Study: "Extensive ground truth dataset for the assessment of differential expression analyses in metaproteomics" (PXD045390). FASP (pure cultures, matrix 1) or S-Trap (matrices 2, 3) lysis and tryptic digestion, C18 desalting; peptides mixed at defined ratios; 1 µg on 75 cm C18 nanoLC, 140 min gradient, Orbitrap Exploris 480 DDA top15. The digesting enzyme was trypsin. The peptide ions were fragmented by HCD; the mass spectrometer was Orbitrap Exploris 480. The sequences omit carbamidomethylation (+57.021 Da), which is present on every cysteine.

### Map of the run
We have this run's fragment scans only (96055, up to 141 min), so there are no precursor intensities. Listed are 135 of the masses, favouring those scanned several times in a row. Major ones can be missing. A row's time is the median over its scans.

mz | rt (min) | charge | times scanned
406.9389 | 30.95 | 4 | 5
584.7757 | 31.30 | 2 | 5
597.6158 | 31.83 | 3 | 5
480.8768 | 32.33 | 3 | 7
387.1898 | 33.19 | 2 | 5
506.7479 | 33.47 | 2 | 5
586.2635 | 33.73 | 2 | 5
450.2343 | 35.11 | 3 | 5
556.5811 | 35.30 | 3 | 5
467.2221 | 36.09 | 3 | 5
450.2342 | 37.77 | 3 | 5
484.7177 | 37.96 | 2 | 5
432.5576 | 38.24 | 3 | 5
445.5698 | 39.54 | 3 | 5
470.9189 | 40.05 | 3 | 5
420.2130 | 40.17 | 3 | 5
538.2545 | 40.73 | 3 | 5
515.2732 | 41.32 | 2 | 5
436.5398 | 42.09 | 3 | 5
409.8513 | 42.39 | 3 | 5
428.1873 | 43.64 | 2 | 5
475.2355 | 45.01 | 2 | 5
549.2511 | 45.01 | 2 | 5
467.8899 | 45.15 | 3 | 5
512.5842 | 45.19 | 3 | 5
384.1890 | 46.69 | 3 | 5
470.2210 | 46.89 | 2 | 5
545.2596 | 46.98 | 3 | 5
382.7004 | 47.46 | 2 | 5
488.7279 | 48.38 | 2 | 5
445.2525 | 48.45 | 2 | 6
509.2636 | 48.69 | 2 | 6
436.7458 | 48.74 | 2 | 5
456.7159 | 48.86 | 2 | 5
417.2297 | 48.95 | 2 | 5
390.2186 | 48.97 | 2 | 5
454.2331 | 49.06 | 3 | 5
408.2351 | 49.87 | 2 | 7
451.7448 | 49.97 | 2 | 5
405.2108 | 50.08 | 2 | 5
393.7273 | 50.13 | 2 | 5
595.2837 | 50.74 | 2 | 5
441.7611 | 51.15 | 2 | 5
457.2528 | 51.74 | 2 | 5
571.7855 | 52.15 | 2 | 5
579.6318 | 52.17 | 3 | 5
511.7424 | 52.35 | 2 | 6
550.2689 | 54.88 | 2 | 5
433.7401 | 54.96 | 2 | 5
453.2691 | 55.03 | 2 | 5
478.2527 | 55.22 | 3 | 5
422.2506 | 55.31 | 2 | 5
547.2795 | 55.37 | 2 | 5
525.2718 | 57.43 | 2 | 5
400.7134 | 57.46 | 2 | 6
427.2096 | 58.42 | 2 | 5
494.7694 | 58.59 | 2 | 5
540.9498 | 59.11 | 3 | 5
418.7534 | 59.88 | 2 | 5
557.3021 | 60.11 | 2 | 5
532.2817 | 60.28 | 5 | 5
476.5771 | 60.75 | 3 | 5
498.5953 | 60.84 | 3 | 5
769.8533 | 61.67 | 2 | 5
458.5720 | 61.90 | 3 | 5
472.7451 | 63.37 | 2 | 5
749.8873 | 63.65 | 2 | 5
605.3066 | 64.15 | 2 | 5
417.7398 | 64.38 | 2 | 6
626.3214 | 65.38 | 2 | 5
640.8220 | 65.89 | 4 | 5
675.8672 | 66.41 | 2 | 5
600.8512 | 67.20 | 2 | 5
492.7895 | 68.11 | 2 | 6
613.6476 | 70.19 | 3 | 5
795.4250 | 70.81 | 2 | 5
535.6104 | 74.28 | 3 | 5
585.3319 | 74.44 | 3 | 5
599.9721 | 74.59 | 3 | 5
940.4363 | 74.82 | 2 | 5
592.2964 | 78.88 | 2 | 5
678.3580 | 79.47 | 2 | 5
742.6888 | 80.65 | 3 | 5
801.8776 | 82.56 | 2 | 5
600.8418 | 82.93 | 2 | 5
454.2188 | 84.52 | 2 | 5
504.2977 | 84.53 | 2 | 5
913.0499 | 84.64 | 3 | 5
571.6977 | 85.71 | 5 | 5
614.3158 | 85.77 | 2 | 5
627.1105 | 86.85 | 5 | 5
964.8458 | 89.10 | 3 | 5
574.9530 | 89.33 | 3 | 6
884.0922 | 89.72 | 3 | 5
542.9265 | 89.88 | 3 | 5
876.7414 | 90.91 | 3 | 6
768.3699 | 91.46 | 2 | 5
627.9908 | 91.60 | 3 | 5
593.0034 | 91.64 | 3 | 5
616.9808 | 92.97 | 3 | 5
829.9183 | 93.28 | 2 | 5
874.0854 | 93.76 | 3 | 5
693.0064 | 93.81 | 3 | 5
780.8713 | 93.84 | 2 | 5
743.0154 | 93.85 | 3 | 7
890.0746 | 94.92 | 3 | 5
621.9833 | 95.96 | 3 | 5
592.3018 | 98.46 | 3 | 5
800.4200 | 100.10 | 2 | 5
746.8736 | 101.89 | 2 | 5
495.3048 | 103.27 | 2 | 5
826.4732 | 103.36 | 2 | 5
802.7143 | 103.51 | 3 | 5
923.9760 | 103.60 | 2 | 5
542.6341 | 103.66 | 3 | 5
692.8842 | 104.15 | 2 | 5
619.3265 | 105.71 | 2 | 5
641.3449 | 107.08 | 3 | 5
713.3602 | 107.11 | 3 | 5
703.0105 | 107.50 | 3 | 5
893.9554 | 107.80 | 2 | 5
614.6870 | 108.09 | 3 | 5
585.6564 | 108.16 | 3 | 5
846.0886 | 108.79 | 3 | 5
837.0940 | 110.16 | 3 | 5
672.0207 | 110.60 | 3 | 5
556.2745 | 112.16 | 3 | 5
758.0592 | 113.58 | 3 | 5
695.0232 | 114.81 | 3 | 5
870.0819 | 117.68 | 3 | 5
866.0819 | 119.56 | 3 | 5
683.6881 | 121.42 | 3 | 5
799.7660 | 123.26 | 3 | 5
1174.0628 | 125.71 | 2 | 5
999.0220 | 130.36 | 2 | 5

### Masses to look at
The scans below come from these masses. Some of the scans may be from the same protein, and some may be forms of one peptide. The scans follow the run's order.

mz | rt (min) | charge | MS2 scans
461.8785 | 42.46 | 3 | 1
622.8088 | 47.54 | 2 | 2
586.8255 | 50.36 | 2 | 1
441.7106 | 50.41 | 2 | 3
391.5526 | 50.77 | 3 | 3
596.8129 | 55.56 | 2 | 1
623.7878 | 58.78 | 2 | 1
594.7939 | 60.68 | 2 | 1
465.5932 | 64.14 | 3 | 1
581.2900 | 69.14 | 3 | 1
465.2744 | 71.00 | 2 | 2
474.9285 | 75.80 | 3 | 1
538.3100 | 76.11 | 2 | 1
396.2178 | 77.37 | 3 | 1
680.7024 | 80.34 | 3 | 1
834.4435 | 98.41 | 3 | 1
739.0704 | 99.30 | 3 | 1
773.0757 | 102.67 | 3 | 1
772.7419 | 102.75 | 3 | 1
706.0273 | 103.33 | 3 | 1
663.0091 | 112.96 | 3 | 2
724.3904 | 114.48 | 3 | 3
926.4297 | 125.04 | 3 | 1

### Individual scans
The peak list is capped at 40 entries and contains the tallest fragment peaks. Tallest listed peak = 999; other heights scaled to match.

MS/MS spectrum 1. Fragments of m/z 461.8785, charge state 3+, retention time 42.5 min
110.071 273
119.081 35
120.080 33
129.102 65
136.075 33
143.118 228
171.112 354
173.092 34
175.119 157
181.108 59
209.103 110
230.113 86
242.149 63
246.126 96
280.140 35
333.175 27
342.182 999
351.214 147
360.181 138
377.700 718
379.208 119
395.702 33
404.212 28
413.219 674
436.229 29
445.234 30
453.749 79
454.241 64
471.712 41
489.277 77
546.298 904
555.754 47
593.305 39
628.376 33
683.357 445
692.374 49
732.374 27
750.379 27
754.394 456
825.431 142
Assignments:
H immonium: 110.07
y1: 175.12
a2: 246.13
y4-H2O++: 280.14
y7++: 471.71
y9++: 555.75
Candidate: CLPAHNNDTWR
Probability: 0.90
Protein: LysR family transcriptional regulator (RL0863, Q1MKZ5, Rhizobium johnstonii)

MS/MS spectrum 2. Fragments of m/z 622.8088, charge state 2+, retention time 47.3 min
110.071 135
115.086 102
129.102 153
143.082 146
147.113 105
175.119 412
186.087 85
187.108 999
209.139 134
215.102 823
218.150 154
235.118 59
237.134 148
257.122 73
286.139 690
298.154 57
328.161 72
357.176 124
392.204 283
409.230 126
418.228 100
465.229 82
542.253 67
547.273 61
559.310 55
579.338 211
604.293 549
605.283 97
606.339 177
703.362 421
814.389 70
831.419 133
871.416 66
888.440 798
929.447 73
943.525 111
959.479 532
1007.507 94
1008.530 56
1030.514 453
Assignments:
int AA-CO: 115.09
y1-H2O: 129.10
int AA: 143.08
y1: 147.11
int GQ: 186.09
a2: 187.11
b2: 215.10
y2: 218.15
int AGQ: 257.12
b3: 286.14
int AAGQ: 328.16
b4: 357.18
y4: 418.23
b6: 542.25
y5: 547.27
y6: 604.29
y7: 703.36
y8-NH3: 814.39
y8: 831.42
y9-NH3: 871.42
y9: 888.44
y10: 959.48
y11: 1030.51
Candidate: DVAAGQVGEAEAK
Probability: 0.99
Protein: Uncharacterized protein (RL1874, Q1MI42, Rhizobium johnstonii)

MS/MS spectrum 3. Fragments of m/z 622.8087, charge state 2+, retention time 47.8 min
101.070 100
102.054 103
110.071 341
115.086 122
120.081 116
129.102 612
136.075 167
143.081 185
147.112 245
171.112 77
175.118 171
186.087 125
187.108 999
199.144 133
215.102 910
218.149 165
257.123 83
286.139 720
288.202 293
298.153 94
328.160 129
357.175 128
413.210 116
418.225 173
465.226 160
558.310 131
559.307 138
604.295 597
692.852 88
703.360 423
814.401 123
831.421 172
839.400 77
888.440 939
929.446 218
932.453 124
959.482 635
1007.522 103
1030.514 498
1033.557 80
The same precursor as scan 2 and at about the same time. Recurring here: that scan's y2, y4, y6, y7, y8, y9, y10 and y11.
Assignments:
Q immonium: 101.07
E immonium: 102.05
int AA-CO: 115.09
y1-H2O: 129.10
int AA: 143.08
y1: 147.11
int VA: 171.11
int GQ: 186.09
a2: 187.11
b2: 215.10
y2: 218.15
int AGQ: 257.12
b3: 286.14
int AAGQ: 328.16
b4: 357.18
y4: 418.23
y6: 604.30
y7: 703.36
y8-NH3: 814.40
y8: 831.42
y9: 888.44
y10: 959.48
y11: 1030.51
Candidate: DVAAGQVGEAEAK
Probability: 0.99
Protein: Uncharacterized protein (RL1874, Q1MI42, Rhizobium johnstonii)

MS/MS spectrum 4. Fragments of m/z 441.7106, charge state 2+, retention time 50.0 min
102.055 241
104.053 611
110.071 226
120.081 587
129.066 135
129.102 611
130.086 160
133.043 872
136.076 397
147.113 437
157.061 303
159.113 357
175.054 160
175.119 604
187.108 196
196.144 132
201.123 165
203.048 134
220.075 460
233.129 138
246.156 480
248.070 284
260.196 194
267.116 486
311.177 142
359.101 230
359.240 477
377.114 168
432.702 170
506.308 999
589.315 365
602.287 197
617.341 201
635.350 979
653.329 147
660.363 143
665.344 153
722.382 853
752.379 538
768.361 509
Assignments:
E immonium: 102.06
F immonium: 120.08
a1: 133.04
y1: 175.12
a2: 220.08
y2: 246.16
b2: 248.07
b3-H2O: 359.10
y3: 359.24
b3: 377.11
precursor-H2O++: 432.70
y4: 506.31
y5-H2O: 617.34
y5: 635.35
y6: 722.38
Candidate: CSEFLAR
Probability: 0.99
Protein: Uncharacterized protein (RL1874, Q1MI42, Rhizobium johnstonii)

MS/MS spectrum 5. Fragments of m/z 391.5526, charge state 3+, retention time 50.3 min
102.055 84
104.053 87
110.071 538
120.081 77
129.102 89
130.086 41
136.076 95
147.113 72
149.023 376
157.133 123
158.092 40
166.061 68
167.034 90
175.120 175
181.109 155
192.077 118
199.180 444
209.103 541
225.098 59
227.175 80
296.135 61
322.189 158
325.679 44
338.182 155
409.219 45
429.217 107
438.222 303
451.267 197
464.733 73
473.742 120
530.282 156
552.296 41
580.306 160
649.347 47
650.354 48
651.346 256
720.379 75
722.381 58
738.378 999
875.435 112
Assignments:
E immonium: 102.06
H immonium: 110.07
Y immonium: 136.08
y1-NH3: 158.09
y1: 175.12
int AH-CO: 181.11
a2: 199.18
int AH: 209.10
int HS: 225.10
b2: 227.18
int AHS: 296.14
int LAH: 322.19
y2: 338.18
int LAHS: 409.22
y7-H2O++: 429.22
y7++: 438.22
y3: 451.27
y8-H2O++: 464.73
y8++: 473.74
y9++: 530.28
y4: 580.31
y5: 651.35
b7: 722.38
y6: 738.38
y7: 875.44
Candidate: LLAHSAELYR
Probability: 0.99
Protein: Uncharacterized protein (RL1874, Q1MI42, Rhizobium johnstonii)

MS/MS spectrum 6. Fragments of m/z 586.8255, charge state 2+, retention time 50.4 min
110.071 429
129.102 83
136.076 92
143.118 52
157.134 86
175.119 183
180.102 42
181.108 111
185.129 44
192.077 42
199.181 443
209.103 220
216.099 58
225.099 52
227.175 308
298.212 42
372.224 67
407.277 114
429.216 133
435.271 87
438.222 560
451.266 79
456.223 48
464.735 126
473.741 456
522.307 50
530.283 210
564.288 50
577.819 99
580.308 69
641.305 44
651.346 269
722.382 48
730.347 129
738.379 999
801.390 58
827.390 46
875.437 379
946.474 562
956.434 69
The same neutral mass as scan 5, in a different charge state and at about the same time. Recurring here: that scan's y3, y4, y5, y6, y7, y7++, y8++ and y9++.
Assignments:
H immonium: 110.07
Y immonium: 136.08
int LA-CO: 157.13
y1: 175.12
int AH-CO: 181.11
int LA: 185.13
a2: 199.18
int AH: 209.10
int HS: 225.10
b2: 227.18
b3: 298.21
a4: 407.28
y7-H2O++: 429.22
b4: 435.27
y7++: 438.22
y3: 451.27
y8-H2O++: 464.74
y8++: 473.74
b5: 522.31
y9++: 530.28
precursor-H2O++: 577.82
y4: 580.31
y5: 651.35
b7: 722.38
y6: 738.38
y7: 875.44
y8: 946.47
Candidate: LLAHSAELYR
Probability: 0.99
Protein: Uncharacterized protein (RL1874, Q1MI42, Rhizobium johnstonii)

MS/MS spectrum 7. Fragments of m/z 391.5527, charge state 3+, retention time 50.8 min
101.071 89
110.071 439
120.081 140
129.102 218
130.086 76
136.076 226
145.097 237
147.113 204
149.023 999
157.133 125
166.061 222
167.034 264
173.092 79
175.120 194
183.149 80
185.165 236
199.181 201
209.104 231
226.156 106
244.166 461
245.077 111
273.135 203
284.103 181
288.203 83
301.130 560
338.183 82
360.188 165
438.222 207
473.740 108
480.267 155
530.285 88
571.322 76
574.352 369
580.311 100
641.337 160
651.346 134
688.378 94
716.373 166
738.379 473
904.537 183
Same neutral mass as scan 6, in a different charge state and at about the same time. Recurring here: scan 6's y1, y4, y5, y6, y7++, y8++ and y9++.
Assignments:
H immonium: 110.07
Y immonium: 136.08
y1: 175.12
a2: 199.18
y2: 338.18
y7++: 438.22
y8++: 473.74
y9++: 530.29
y4: 580.31
y5: 651.35
y6: 738.38
Candidate: LLAHSAELYR
Probability: 0.99
Protein: Uncharacterized protein (RL1874, Q1MI42, Rhizobium johnstonii)

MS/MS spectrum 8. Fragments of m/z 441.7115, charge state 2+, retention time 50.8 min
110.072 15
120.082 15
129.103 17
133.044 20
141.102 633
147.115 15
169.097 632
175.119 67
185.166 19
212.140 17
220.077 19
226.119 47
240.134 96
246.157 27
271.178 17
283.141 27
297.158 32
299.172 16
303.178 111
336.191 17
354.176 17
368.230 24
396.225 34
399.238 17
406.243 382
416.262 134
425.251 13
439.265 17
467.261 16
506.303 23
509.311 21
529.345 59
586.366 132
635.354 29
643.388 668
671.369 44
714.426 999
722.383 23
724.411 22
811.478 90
The same precursor as scan 4. Recurring here: that scan's y1, y2, y4, y5 and y6.
Assignments:
F immonium: 120.08
a1: 133.04
y1: 175.12
a2: 220.08
y2: 246.16
y4: 506.30
y5: 635.35
y6: 722.38
Candidate: CSEFLAR
Probability: 0.90
Protein: Uncharacterized protein (RL1874, Q1MI42, Rhizobium johnstonii)
Looks chimeric with: APAGGLIGAR, 2+, precursor 441.76. Ions: b2 169.10, b3 240.13, b4 297.16, y3 303.18, b5 354.18, y4 416.26, b6 467.26, y5 529.35, y6 586.37, y7 643.39, y8 714.43, y9 811.48

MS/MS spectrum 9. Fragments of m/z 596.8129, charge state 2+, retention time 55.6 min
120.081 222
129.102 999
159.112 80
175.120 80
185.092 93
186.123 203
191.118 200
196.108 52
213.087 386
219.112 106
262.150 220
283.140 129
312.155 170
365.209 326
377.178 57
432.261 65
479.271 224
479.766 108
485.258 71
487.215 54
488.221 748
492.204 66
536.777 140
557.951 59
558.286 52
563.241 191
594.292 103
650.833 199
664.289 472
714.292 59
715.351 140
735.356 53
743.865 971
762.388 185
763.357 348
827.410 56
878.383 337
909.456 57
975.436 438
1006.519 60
Assignments:
a2: 159.11
y1: 175.12
y10: 1006.52
Candidate: SVTTDLTASAAR
Probability: 0.40
Runners-up: M(ox)AQLRLSDSR (confidence 0.05)
Protein: Uncharacterized protein (RL1874, Q1MI42, Rhizobium johnstonii), if the peptide is right

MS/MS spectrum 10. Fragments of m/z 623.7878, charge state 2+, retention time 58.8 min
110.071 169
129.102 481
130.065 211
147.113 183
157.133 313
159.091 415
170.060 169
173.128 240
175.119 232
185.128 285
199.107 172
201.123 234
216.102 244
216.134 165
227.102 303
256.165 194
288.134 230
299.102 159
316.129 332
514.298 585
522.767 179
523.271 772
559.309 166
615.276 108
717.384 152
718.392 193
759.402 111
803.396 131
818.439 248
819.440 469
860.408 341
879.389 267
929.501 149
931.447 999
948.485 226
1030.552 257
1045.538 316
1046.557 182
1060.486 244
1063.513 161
Assignments:
W immonium: 159.09
y1: 175.12
a2: 288.13
b2: 316.13
y4: 514.30
precursor-NH3++: 615.28
y7: 803.40
y8: 860.41
y9: 931.45
y10: 1060.49
Candidate: WEAGSSDPIER
Probability: 0.99
Protein: aldehyde dehydrogenase (NAD(+)) (RL1823, Q1MI92, Rhizobium johnstonii)

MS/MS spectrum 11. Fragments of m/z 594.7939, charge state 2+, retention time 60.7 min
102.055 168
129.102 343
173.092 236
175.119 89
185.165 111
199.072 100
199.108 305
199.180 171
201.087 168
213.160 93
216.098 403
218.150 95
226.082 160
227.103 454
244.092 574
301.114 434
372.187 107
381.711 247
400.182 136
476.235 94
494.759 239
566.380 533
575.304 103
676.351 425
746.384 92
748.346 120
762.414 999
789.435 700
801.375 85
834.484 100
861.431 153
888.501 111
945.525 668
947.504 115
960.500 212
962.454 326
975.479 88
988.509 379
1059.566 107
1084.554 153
Assignments:
a1: 102.06
y1-H2O: 129.10
a2: 216.10
y2: 218.15
b2-H2O: 226.08
b2: 244.09
y4: 476.24
y5: 575.30
Candidate: ENAEAVVEEAK
Probability: 0.90
Protein: NTPase KAP (GFL91_29170, A0A8I2KLX3, Rhizobium leguminosarum)

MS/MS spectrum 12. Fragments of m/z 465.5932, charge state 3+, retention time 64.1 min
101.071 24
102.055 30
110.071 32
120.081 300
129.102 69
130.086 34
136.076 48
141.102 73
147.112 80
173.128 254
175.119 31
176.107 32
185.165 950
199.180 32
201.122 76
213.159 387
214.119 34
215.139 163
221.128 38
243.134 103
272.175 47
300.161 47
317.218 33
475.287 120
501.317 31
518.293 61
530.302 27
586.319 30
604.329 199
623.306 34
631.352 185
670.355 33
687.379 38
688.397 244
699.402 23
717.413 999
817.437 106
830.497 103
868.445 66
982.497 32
Assignments:
H immonium: 110.07
y1-H2O: 129.10
y1-NH3: 130.09
y1: 147.11
a2: 173.13
b2: 201.12
y5++: 300.16
y6: 670.36
y8: 868.45
y9: 982.50
Candidate: TVLVNPTALSDHK
Probability: 0.90
Protein: aldehyde dehydrogenase (NAD(+)) (RL1823, Q1MI92, Rhizobium johnstonii)
Looks chimeric with: VILEGTGLK, 2+, precursor 465.29. Ions: b2 213.16, y3 317.22, y5 475.29, y6 604.33, y7 717.41, y8 830.50

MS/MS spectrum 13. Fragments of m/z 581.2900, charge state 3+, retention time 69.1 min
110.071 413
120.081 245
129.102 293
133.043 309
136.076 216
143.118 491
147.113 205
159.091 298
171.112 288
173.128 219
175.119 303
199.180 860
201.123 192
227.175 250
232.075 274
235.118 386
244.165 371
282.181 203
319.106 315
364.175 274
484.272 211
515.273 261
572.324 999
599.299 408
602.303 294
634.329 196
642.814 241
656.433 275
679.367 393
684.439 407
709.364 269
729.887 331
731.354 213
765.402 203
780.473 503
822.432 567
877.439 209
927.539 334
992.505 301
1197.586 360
Assignments:
H immonium: 110.07
y1-H2O: 129.10
C(cam) immonium: 133.04
Y immonium: 136.08
y1: 147.11
a2: 199.18
b2: 227.18
y2: 244.17
int CAS: 319.11
y11++: 599.30
y12++: 642.81
y7: 709.36
y11: 1197.59
Candidate: LLCASPDYLAAHGEPK
Probability: 0.90
Protein: LysR family transcriptional regulator (RL0863, Q1MKZ5, Rhizobium johnstonii)

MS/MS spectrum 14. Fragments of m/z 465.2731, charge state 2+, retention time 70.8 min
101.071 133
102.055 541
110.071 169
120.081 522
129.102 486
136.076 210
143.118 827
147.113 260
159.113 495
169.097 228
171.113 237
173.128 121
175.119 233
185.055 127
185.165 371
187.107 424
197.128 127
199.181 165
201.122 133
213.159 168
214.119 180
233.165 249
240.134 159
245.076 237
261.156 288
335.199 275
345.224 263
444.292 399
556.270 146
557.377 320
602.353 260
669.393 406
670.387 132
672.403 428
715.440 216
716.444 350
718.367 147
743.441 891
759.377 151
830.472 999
Assignments:
a2: 159.11
b2-H2O: 169.10
y1: 175.12
b2: 187.11
b3-H2O: 240.13
y3: 345.22
y4: 444.29
y5: 557.38
y6: 672.40
y7: 743.44
y8: 830.47
Candidate: VSADLVLGR
Probability: 0.99
Protein: Uncharacterized protein (E0H31_09510, A0A8G2J0W4, Rhizobium leguminosarum)

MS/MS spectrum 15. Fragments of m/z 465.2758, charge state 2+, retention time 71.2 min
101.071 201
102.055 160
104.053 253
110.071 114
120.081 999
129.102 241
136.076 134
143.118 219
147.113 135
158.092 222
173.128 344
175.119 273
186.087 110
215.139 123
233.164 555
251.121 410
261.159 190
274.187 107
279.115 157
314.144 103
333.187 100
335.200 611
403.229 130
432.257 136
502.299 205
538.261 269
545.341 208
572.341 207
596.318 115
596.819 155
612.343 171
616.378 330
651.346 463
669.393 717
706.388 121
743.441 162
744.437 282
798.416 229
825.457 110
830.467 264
The same precursor as scan 14 and at about the same time. Recurring here: that scan's y1, y7 and y8.
Assignments:
y1-NH3: 158.09
y1: 175.12
y7: 743.44
y8: 830.47
Candidate: VSADLVLGR
Probability: 0.80
Protein: Uncharacterized protein (E0H31_09510, A0A8G2J0W4, Rhizobium leguminosarum), if the peptide is right

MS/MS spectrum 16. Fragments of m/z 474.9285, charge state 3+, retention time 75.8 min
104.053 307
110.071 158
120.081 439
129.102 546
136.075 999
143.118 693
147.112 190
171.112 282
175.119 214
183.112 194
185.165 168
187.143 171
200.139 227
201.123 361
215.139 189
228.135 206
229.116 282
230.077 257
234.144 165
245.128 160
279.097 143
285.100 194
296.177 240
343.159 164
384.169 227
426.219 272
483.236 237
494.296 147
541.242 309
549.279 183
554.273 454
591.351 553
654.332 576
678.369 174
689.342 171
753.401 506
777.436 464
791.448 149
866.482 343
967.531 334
Assignments:
H immonium: 110.07
y1: 175.12
a2: 201.12
b2: 229.12
b3: 343.16
y3: 426.22
y4: 541.24
y5: 654.33
y6: 753.40
y7: 866.48
y8: 967.53
Candidate: LDNLTLVIDHNR
Probability: 0.99
Protein: Ferredoxin (RL2719, Q1MFR5, Rhizobium johnstonii)
Looks chimeric with: M(ox)HVVAYDPFLSK, 3+, precursor 474.91. Ions: y1 147.11, y2 234.14, b2 285.10, b3 384.17, b4 483.24, y4 494.30, b5 554.27, y5 591.35

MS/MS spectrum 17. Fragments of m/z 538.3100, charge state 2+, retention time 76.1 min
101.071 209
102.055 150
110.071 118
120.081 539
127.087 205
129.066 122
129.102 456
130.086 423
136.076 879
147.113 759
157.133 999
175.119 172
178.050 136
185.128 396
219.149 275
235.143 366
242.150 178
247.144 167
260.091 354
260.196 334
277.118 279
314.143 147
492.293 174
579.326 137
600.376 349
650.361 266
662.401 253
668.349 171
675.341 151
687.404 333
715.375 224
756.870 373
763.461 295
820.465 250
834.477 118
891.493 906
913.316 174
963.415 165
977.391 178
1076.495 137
Assignments:
F immonium: 120.08
y1-H2O: 129.10
y1-NH3: 130.09
y1: 147.11
a2: 157.13
b2: 185.13
b3: 242.15
y6: 600.38
y7: 687.40
y8: 834.48
y9: 891.49
Candidate: ALGFSPAVVSK
Probability: 0.99
Protein: LysR family transcriptional regulator (RL0863, Q1MKZ5, Rhizobium johnstonii)

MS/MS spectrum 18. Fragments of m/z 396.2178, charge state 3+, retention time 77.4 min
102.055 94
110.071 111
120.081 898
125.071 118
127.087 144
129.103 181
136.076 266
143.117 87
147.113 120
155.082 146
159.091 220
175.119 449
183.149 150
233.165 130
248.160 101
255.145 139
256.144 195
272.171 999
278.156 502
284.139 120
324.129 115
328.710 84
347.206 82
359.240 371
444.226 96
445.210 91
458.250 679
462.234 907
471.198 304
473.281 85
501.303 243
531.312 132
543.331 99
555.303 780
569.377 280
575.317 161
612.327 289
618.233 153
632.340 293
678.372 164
Assignments:
F immonium: 120.08
int GP-CO: 127.09
int GP: 155.08
W immonium: 159.09
y1: 175.12
y2-NH3: 255.15
int PW-CO: 256.14
y2: 272.17
y4++: 278.16
int PW: 284.14
b3: 347.21
b4-H2O: 444.23
b4-NH3: 445.21
y3: 458.25
b4: 462.23
y4: 555.30
b5: 575.32
y5: 612.33
b6: 632.34
Candidate: KAFDLGPWPR
Probability: 0.99
Protein: aldehyde dehydrogenase (NAD(+)) (RL1823, Q1MI92, Rhizobium johnstonii)

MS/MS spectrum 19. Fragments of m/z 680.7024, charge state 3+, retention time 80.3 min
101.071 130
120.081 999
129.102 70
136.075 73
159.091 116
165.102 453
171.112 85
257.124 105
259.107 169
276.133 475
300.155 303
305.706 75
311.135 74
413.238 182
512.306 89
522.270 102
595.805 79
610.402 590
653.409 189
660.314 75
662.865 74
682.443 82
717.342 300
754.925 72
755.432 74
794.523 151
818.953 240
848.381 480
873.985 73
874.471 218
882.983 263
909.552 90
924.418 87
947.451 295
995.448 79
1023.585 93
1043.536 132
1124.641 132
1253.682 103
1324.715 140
Assignments:
Q immonium: 101.07
F immonium: 120.08
y1-H2O: 129.10
int QQ: 257.12
b2-NH3: 259.11
b2: 276.13
y5++: 305.71
y5: 610.40
y12++: 662.87
y14++: 754.93
y14++ M+1: 755.43
y7: 794.52
y16++: 818.95
y17-H2O++: 873.99
y17-NH3++: 874.47
y17++: 882.98
y8: 909.55
y9: 1023.59
y10: 1124.64
y11: 1253.68
y12: 1324.72
Candidate: FQQGAALAETNDLAPLRPK
Probability: 0.99
Protein: Ferredoxin (RL2719, Q1MFR5, Rhizobium johnstonii)
Looks chimeric with: ADLLVMGGFGHSR, 2+, precursor 680.34. Ions: b3 300.16, b4 413.24, b5 512.31, y7 717.34, y8 848.38, y9 947.45

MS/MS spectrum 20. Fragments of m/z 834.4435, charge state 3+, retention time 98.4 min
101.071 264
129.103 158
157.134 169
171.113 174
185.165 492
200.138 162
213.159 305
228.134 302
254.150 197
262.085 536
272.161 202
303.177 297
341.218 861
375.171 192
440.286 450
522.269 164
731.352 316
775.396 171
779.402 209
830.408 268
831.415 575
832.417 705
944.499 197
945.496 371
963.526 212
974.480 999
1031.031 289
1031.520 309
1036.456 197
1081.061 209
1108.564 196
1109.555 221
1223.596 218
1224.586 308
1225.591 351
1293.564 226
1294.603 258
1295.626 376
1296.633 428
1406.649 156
Assignments:
Q immonium: 101.07
a2: 185.17
b2: 213.16
int ALS-H2O: 254.15
int ALS: 272.16
b3: 341.22
b4: 440.29
y4: 522.27
y7: 779.40
y9: 963.53
y18++: 974.48
y19++: 1031.03
Candidate: LVQVLPAYESSHNVALSAVYPSR with an M+1 precursor
Probability: 0.90
Protein: LysR family transcriptional regulator (RL0863, Q1MKZ5, Rhizobium johnstonii)

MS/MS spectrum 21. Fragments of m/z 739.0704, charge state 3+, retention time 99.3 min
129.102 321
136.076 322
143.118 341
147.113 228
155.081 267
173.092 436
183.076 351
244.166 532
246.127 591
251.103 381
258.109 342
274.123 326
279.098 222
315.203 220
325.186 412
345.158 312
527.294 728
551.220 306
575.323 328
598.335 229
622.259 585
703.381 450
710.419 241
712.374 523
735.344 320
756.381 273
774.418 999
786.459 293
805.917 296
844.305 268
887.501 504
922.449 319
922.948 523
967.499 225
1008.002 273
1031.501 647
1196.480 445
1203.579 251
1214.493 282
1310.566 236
Assignments:
y1-H2O: 129.10
y1: 147.11
y8: 786.46
Candidate: VPGVETNTGPLGHGLPVAIGMAK
Probability: 0.60
Protein: Ferredoxin (RL2719, Q1MFR5, Rhizobium johnstonii), if the peptide is right
Looks chimeric with: EAGIGSSSHSADDILAQLM(ox)APK, 3+, precursor 738.70. Ions: y2 244.17, b3 258.11, y3 315.20, y5 575.32, y6 703.38, y7 774.42, y8 887.50, b13 1214.49

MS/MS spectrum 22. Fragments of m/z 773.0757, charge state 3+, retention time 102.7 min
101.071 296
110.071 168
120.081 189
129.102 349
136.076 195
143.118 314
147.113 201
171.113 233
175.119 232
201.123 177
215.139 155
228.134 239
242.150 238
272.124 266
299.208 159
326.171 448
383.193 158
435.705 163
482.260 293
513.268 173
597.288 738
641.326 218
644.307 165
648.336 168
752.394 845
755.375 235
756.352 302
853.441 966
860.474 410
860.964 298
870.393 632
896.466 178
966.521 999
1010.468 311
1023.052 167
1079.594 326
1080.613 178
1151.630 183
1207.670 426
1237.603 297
Assignments:
Q immonium: 101.07
H immonium: 110.07
a2: 129.10
y1: 147.11
int IT: 215.14
int QV: 228.13
int GAI: 242.15
b3: 272.12
int DPL: 326.17
int GDPL: 383.19
b5: 482.26
int PSTQV: 513.27
b6: 597.29
y6: 752.39
y7: 853.44
y16++: 860.47
y8: 966.52
b10: 1010.47
y19++: 1023.05
y9: 1079.59
y11: 1207.67
b13: 1237.60
Candidate: VGDPLDPSTQVGAIITPEHLEK with an M+1 precursor
Probability: 0.90
Protein: aldehyde dehydrogenase (NAD(+)) (RL1823, Q1MI92, Rhizobium johnstonii)

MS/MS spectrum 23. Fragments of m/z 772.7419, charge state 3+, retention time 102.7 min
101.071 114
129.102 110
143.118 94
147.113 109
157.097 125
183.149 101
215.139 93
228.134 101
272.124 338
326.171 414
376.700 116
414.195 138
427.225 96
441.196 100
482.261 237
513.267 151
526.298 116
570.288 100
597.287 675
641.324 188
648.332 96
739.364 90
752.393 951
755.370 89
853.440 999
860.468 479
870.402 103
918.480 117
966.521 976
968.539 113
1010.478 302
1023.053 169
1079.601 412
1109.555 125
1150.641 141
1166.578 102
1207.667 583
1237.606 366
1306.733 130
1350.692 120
Assignments:
Q immonium: 101.07
a2: 129.10
y1: 147.11
b2: 157.10
int IT: 215.14
int QV: 228.13
b3: 272.12
int DPL: 326.17
y6++: 376.70
int PSTQ: 414.20
y7++: 427.23
int DPLD: 441.20
b5: 482.26
int PSTQV: 513.27
y4: 526.30
int PSTQVG: 570.29
b6: 597.29
y6: 752.39
y7: 853.44
y16++: 860.47
y8: 966.52
b10: 1010.48
y19++: 1023.05
y9: 1079.60
b11: 1109.56
y10: 1150.64
b12: 1166.58
y11: 1207.67
b13: 1237.61
y12: 1306.73
b14: 1350.69
Candidate: VGDPLDPSTQVGAIITPEHLEK
Probability: 0.99
Protein: aldehyde dehydrogenase (NAD(+)) (RL1823, Q1MI92, Rhizobium johnstonii)

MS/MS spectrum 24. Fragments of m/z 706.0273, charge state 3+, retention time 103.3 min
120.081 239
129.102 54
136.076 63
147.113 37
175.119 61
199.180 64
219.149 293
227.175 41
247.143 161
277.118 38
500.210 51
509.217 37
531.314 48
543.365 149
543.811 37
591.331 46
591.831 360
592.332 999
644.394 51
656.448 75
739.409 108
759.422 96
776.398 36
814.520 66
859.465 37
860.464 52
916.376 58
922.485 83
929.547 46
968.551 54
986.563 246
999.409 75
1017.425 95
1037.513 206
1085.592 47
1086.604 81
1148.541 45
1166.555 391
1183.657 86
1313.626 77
Assignments:
Y immonium: 136.08
y1: 175.12
b9-H2O++: 500.21
b9++: 509.22
y5: 543.37
y12-NH3++: 592.33
y6: 656.45
y14++: 739.41
y8: 814.52
b8: 916.38
y9: 929.55
y10-H2O: 968.55
y10: 986.56
b9-H2O: 999.41
b9: 1017.43
y12-NH3: 1183.66
Candidate: DLHGESYNTLGDGTLGVVLR
Probability: 0.90
Protein: aldehyde dehydrogenase (NAD(+)) (RL1823, Q1MI92, Rhizobium johnstonii)
Looks chimeric with: VFEDYDLAELAK, 2+, precursor 706.85. Ions: y1 147.11, b2 247.14, y5 531.31, y6 644.39, y7 759.42, y8 922.49, y9 1037.51, y10 1166.56, y11 1313.63

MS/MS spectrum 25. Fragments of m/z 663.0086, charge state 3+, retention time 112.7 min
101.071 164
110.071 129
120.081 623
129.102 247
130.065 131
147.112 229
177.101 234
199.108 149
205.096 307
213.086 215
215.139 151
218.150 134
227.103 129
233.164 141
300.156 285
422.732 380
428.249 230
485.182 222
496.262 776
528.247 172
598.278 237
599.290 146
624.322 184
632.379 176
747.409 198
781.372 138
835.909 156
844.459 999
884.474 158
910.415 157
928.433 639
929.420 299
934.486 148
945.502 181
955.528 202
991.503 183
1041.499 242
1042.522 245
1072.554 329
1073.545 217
Assignments:
H immonium: 110.07
F immonium: 120.08
y1-H2O: 129.10
y1: 147.11
int TP: 199.11
int PD: 213.09
int IT: 215.14
y2: 218.15
a2: 233.16
y8++: 422.73
int PDIMA: 528.25
y6: 632.38
y7: 747.41
y8: 844.46
b8-H2O: 910.42
b8: 928.43
y9: 945.50
b9: 1041.50
Candidate: LFAHEWSGITPDIMAVAK with an M+1 precursor
Probability: 0.90
Protein: Acetylornithine aminotransferase (gabT2, Q1MLW0, Rhizobium johnstonii)

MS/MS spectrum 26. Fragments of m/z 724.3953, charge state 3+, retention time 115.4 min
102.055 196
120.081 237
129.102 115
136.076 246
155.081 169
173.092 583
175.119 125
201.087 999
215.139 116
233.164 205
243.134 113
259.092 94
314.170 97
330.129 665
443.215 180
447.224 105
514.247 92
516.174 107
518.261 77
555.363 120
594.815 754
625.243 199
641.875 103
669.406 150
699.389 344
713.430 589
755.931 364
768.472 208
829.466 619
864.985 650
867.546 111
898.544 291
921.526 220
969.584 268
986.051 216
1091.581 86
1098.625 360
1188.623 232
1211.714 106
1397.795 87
Assignments:
E immonium: 102.06
F immonium: 120.08
a2: 173.09
y1: 175.12
b2: 201.09
int IT: 215.14
int EL: 243.13
int EE: 259.09
int ELA: 314.17
b3: 330.13
b4: 443.22
int AFLD: 447.22
b5: 514.25
y12++: 641.88
y13++: 699.39
y6: 713.43
y14++: 755.93
y15++: 829.47
y16++: 864.99
y8: 898.54
y17++: 921.53
y9: 969.58
y18++: 986.05
y10: 1098.63
y11: 1211.71
Candidate: AEELAFLDAIEAGKPITQVR
Probability: 0.50
Runners-up: AEELAFLDALEAGKPITQVR (confidence 0.50)
Protein: aldehyde dehydrogenase (NAD(+)) (RL1823, Q1MI92, Rhizobium johnstonii)
Looks chimeric with: M(ox)CFAVPCEEYVVNPVLAR, 3+, precursor 724.01. Ions: y5 555.36, b5 625.24, y6 669.41, y7 768.47, y8 867.55

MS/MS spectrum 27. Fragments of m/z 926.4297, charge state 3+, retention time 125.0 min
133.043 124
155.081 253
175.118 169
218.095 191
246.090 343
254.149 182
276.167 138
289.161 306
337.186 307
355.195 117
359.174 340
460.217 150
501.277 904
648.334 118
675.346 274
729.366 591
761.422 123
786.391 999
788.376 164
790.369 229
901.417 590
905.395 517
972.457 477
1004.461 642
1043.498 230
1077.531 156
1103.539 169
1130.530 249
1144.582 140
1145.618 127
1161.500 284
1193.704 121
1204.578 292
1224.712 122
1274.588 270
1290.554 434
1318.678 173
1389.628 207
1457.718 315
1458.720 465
Assignments: no ion series assigned
Candidate: no peptide assigned
Several fragments fit a peptide of similar m/z: NMITGAAQMDGAILVCSAADGPMPQTR, 3+, precursor 926.10. Ions: y1 175.12, b2 246.09, y2 276.17, b3 359.17, y4 501.28, y6 729.37, y7 786.39, y8 901.42, y9 972.46, y10 1043.50, y11 1130.53, b12 1161.50, b13 1274.59, y12 1290.55, y13 1389.63

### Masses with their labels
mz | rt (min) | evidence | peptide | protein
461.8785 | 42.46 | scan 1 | CLPAHNNDTWR | LysR family transcriptional regulator (Q1MKZ5)
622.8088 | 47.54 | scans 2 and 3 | DVAAGQVGEAEAK | Uncharacterized protein (Q1MI42)
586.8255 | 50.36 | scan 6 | LLAHSAELYR | Uncharacterized protein (Q1MI42)
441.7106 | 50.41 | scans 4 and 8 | CSEFLAR | Uncharacterized protein (Q1MI42)
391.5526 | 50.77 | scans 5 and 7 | LLAHSAELYR | Uncharacterized protein (Q1MI42)
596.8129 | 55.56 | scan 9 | SVTTDLTASAAR (only a guess) | Uncharacterized protein (Q1MI42), if the peptide is right
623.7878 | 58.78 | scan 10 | WEAGSSDPIER | aldehyde dehydrogenase (NAD(+)) (Q1MI92)
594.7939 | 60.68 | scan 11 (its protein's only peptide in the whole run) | ENAEAVVEEAK | NTPase KAP (A0A8I2KLX3) (rests on one peptide)
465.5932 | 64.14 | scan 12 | TVLVNPTALSDHK | aldehyde dehydrogenase (NAD(+)) (Q1MI92)
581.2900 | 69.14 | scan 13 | LLCASPDYLAAHGEPK | LysR family transcriptional regulator (Q1MKZ5)
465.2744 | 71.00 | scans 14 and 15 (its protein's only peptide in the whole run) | VSADLVLGR | Uncharacterized protein (A0A8G2J0W4) (rests on one peptide)
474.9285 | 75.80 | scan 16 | LDNLTLVIDHNR | Ferredoxin (Q1MFR5)
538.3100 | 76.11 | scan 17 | ALGFSPAVVSK | LysR family transcriptional regulator (Q1MKZ5)
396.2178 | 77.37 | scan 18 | KAFDLGPWPR | aldehyde dehydrogenase (NAD(+)) (Q1MI92)
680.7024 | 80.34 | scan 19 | FQQGAALAETNDLAPLRPK | Ferredoxin (Q1MFR5)
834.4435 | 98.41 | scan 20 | LVQVLPAYESSHNVALSAVYPSR with an M+1 precursor | LysR family transcriptional regulator (Q1MKZ5)
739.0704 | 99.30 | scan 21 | VPGVETNTGPLGHGLPVAIGMAK (uncertain) | Ferredoxin (Q1MFR5), if the peptide is right
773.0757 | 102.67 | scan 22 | VGDPLDPSTQVGAIITPEHLEK with an M+1 precursor | aldehyde dehydrogenase (NAD(+)) (Q1MI92)
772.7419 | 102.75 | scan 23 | VGDPLDPSTQVGAIITPEHLEK | aldehyde dehydrogenase (NAD(+)) (Q1MI92)
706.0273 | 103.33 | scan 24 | DLHGESYNTLGDGTLGVVLR | aldehyde dehydrogenase (NAD(+)) (Q1MI92)
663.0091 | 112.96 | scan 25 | LFAHEWSGITPDIMAVAK with an M+1 precursor | gabT2
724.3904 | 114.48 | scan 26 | AEELAFLDAIEAGKPITQVR (I or L uncertain) | aldehyde dehydrogenase (NAD(+)) (Q1MI92)
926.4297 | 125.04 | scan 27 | unassigned | -

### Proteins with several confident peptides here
- Scans 1, 13, 17 and 20: 4 peptides of LysR family transcriptional regulator (RL0863, Q1MKZ5, Rhizobium johnstonii). These scans cover residues 7-17, 146-161, 171-181 and 232-254 of its 280 residues.
- Scans 2, 3, 4, 5, 6, 7 and 8: 3 peptides of Uncharacterized protein (RL1874, Q1MI42, Rhizobium johnstonii). These scans cover residues 53-59 and 98-120 of its 123 residues. Scan 9 may belong here too.
- Scans 10, 12, 18, 22, 23, 24 and 26: 6 peptides of aldehyde dehydrogenase (NAD(+)) (RL1823, Q1MI92, Rhizobium johnstonii). These scans cover residues 4-16, 28-38, 67-76, 97-116, 135-154 and 328-349 of its 508 residues.
- Scans 16 and 19: 2 peptides of Ferredoxin (RL2719, Q1MFR5, Rhizobium johnstonii). These scans cover residues 166-196 of its 269 residues. Scan 21 may belong here too.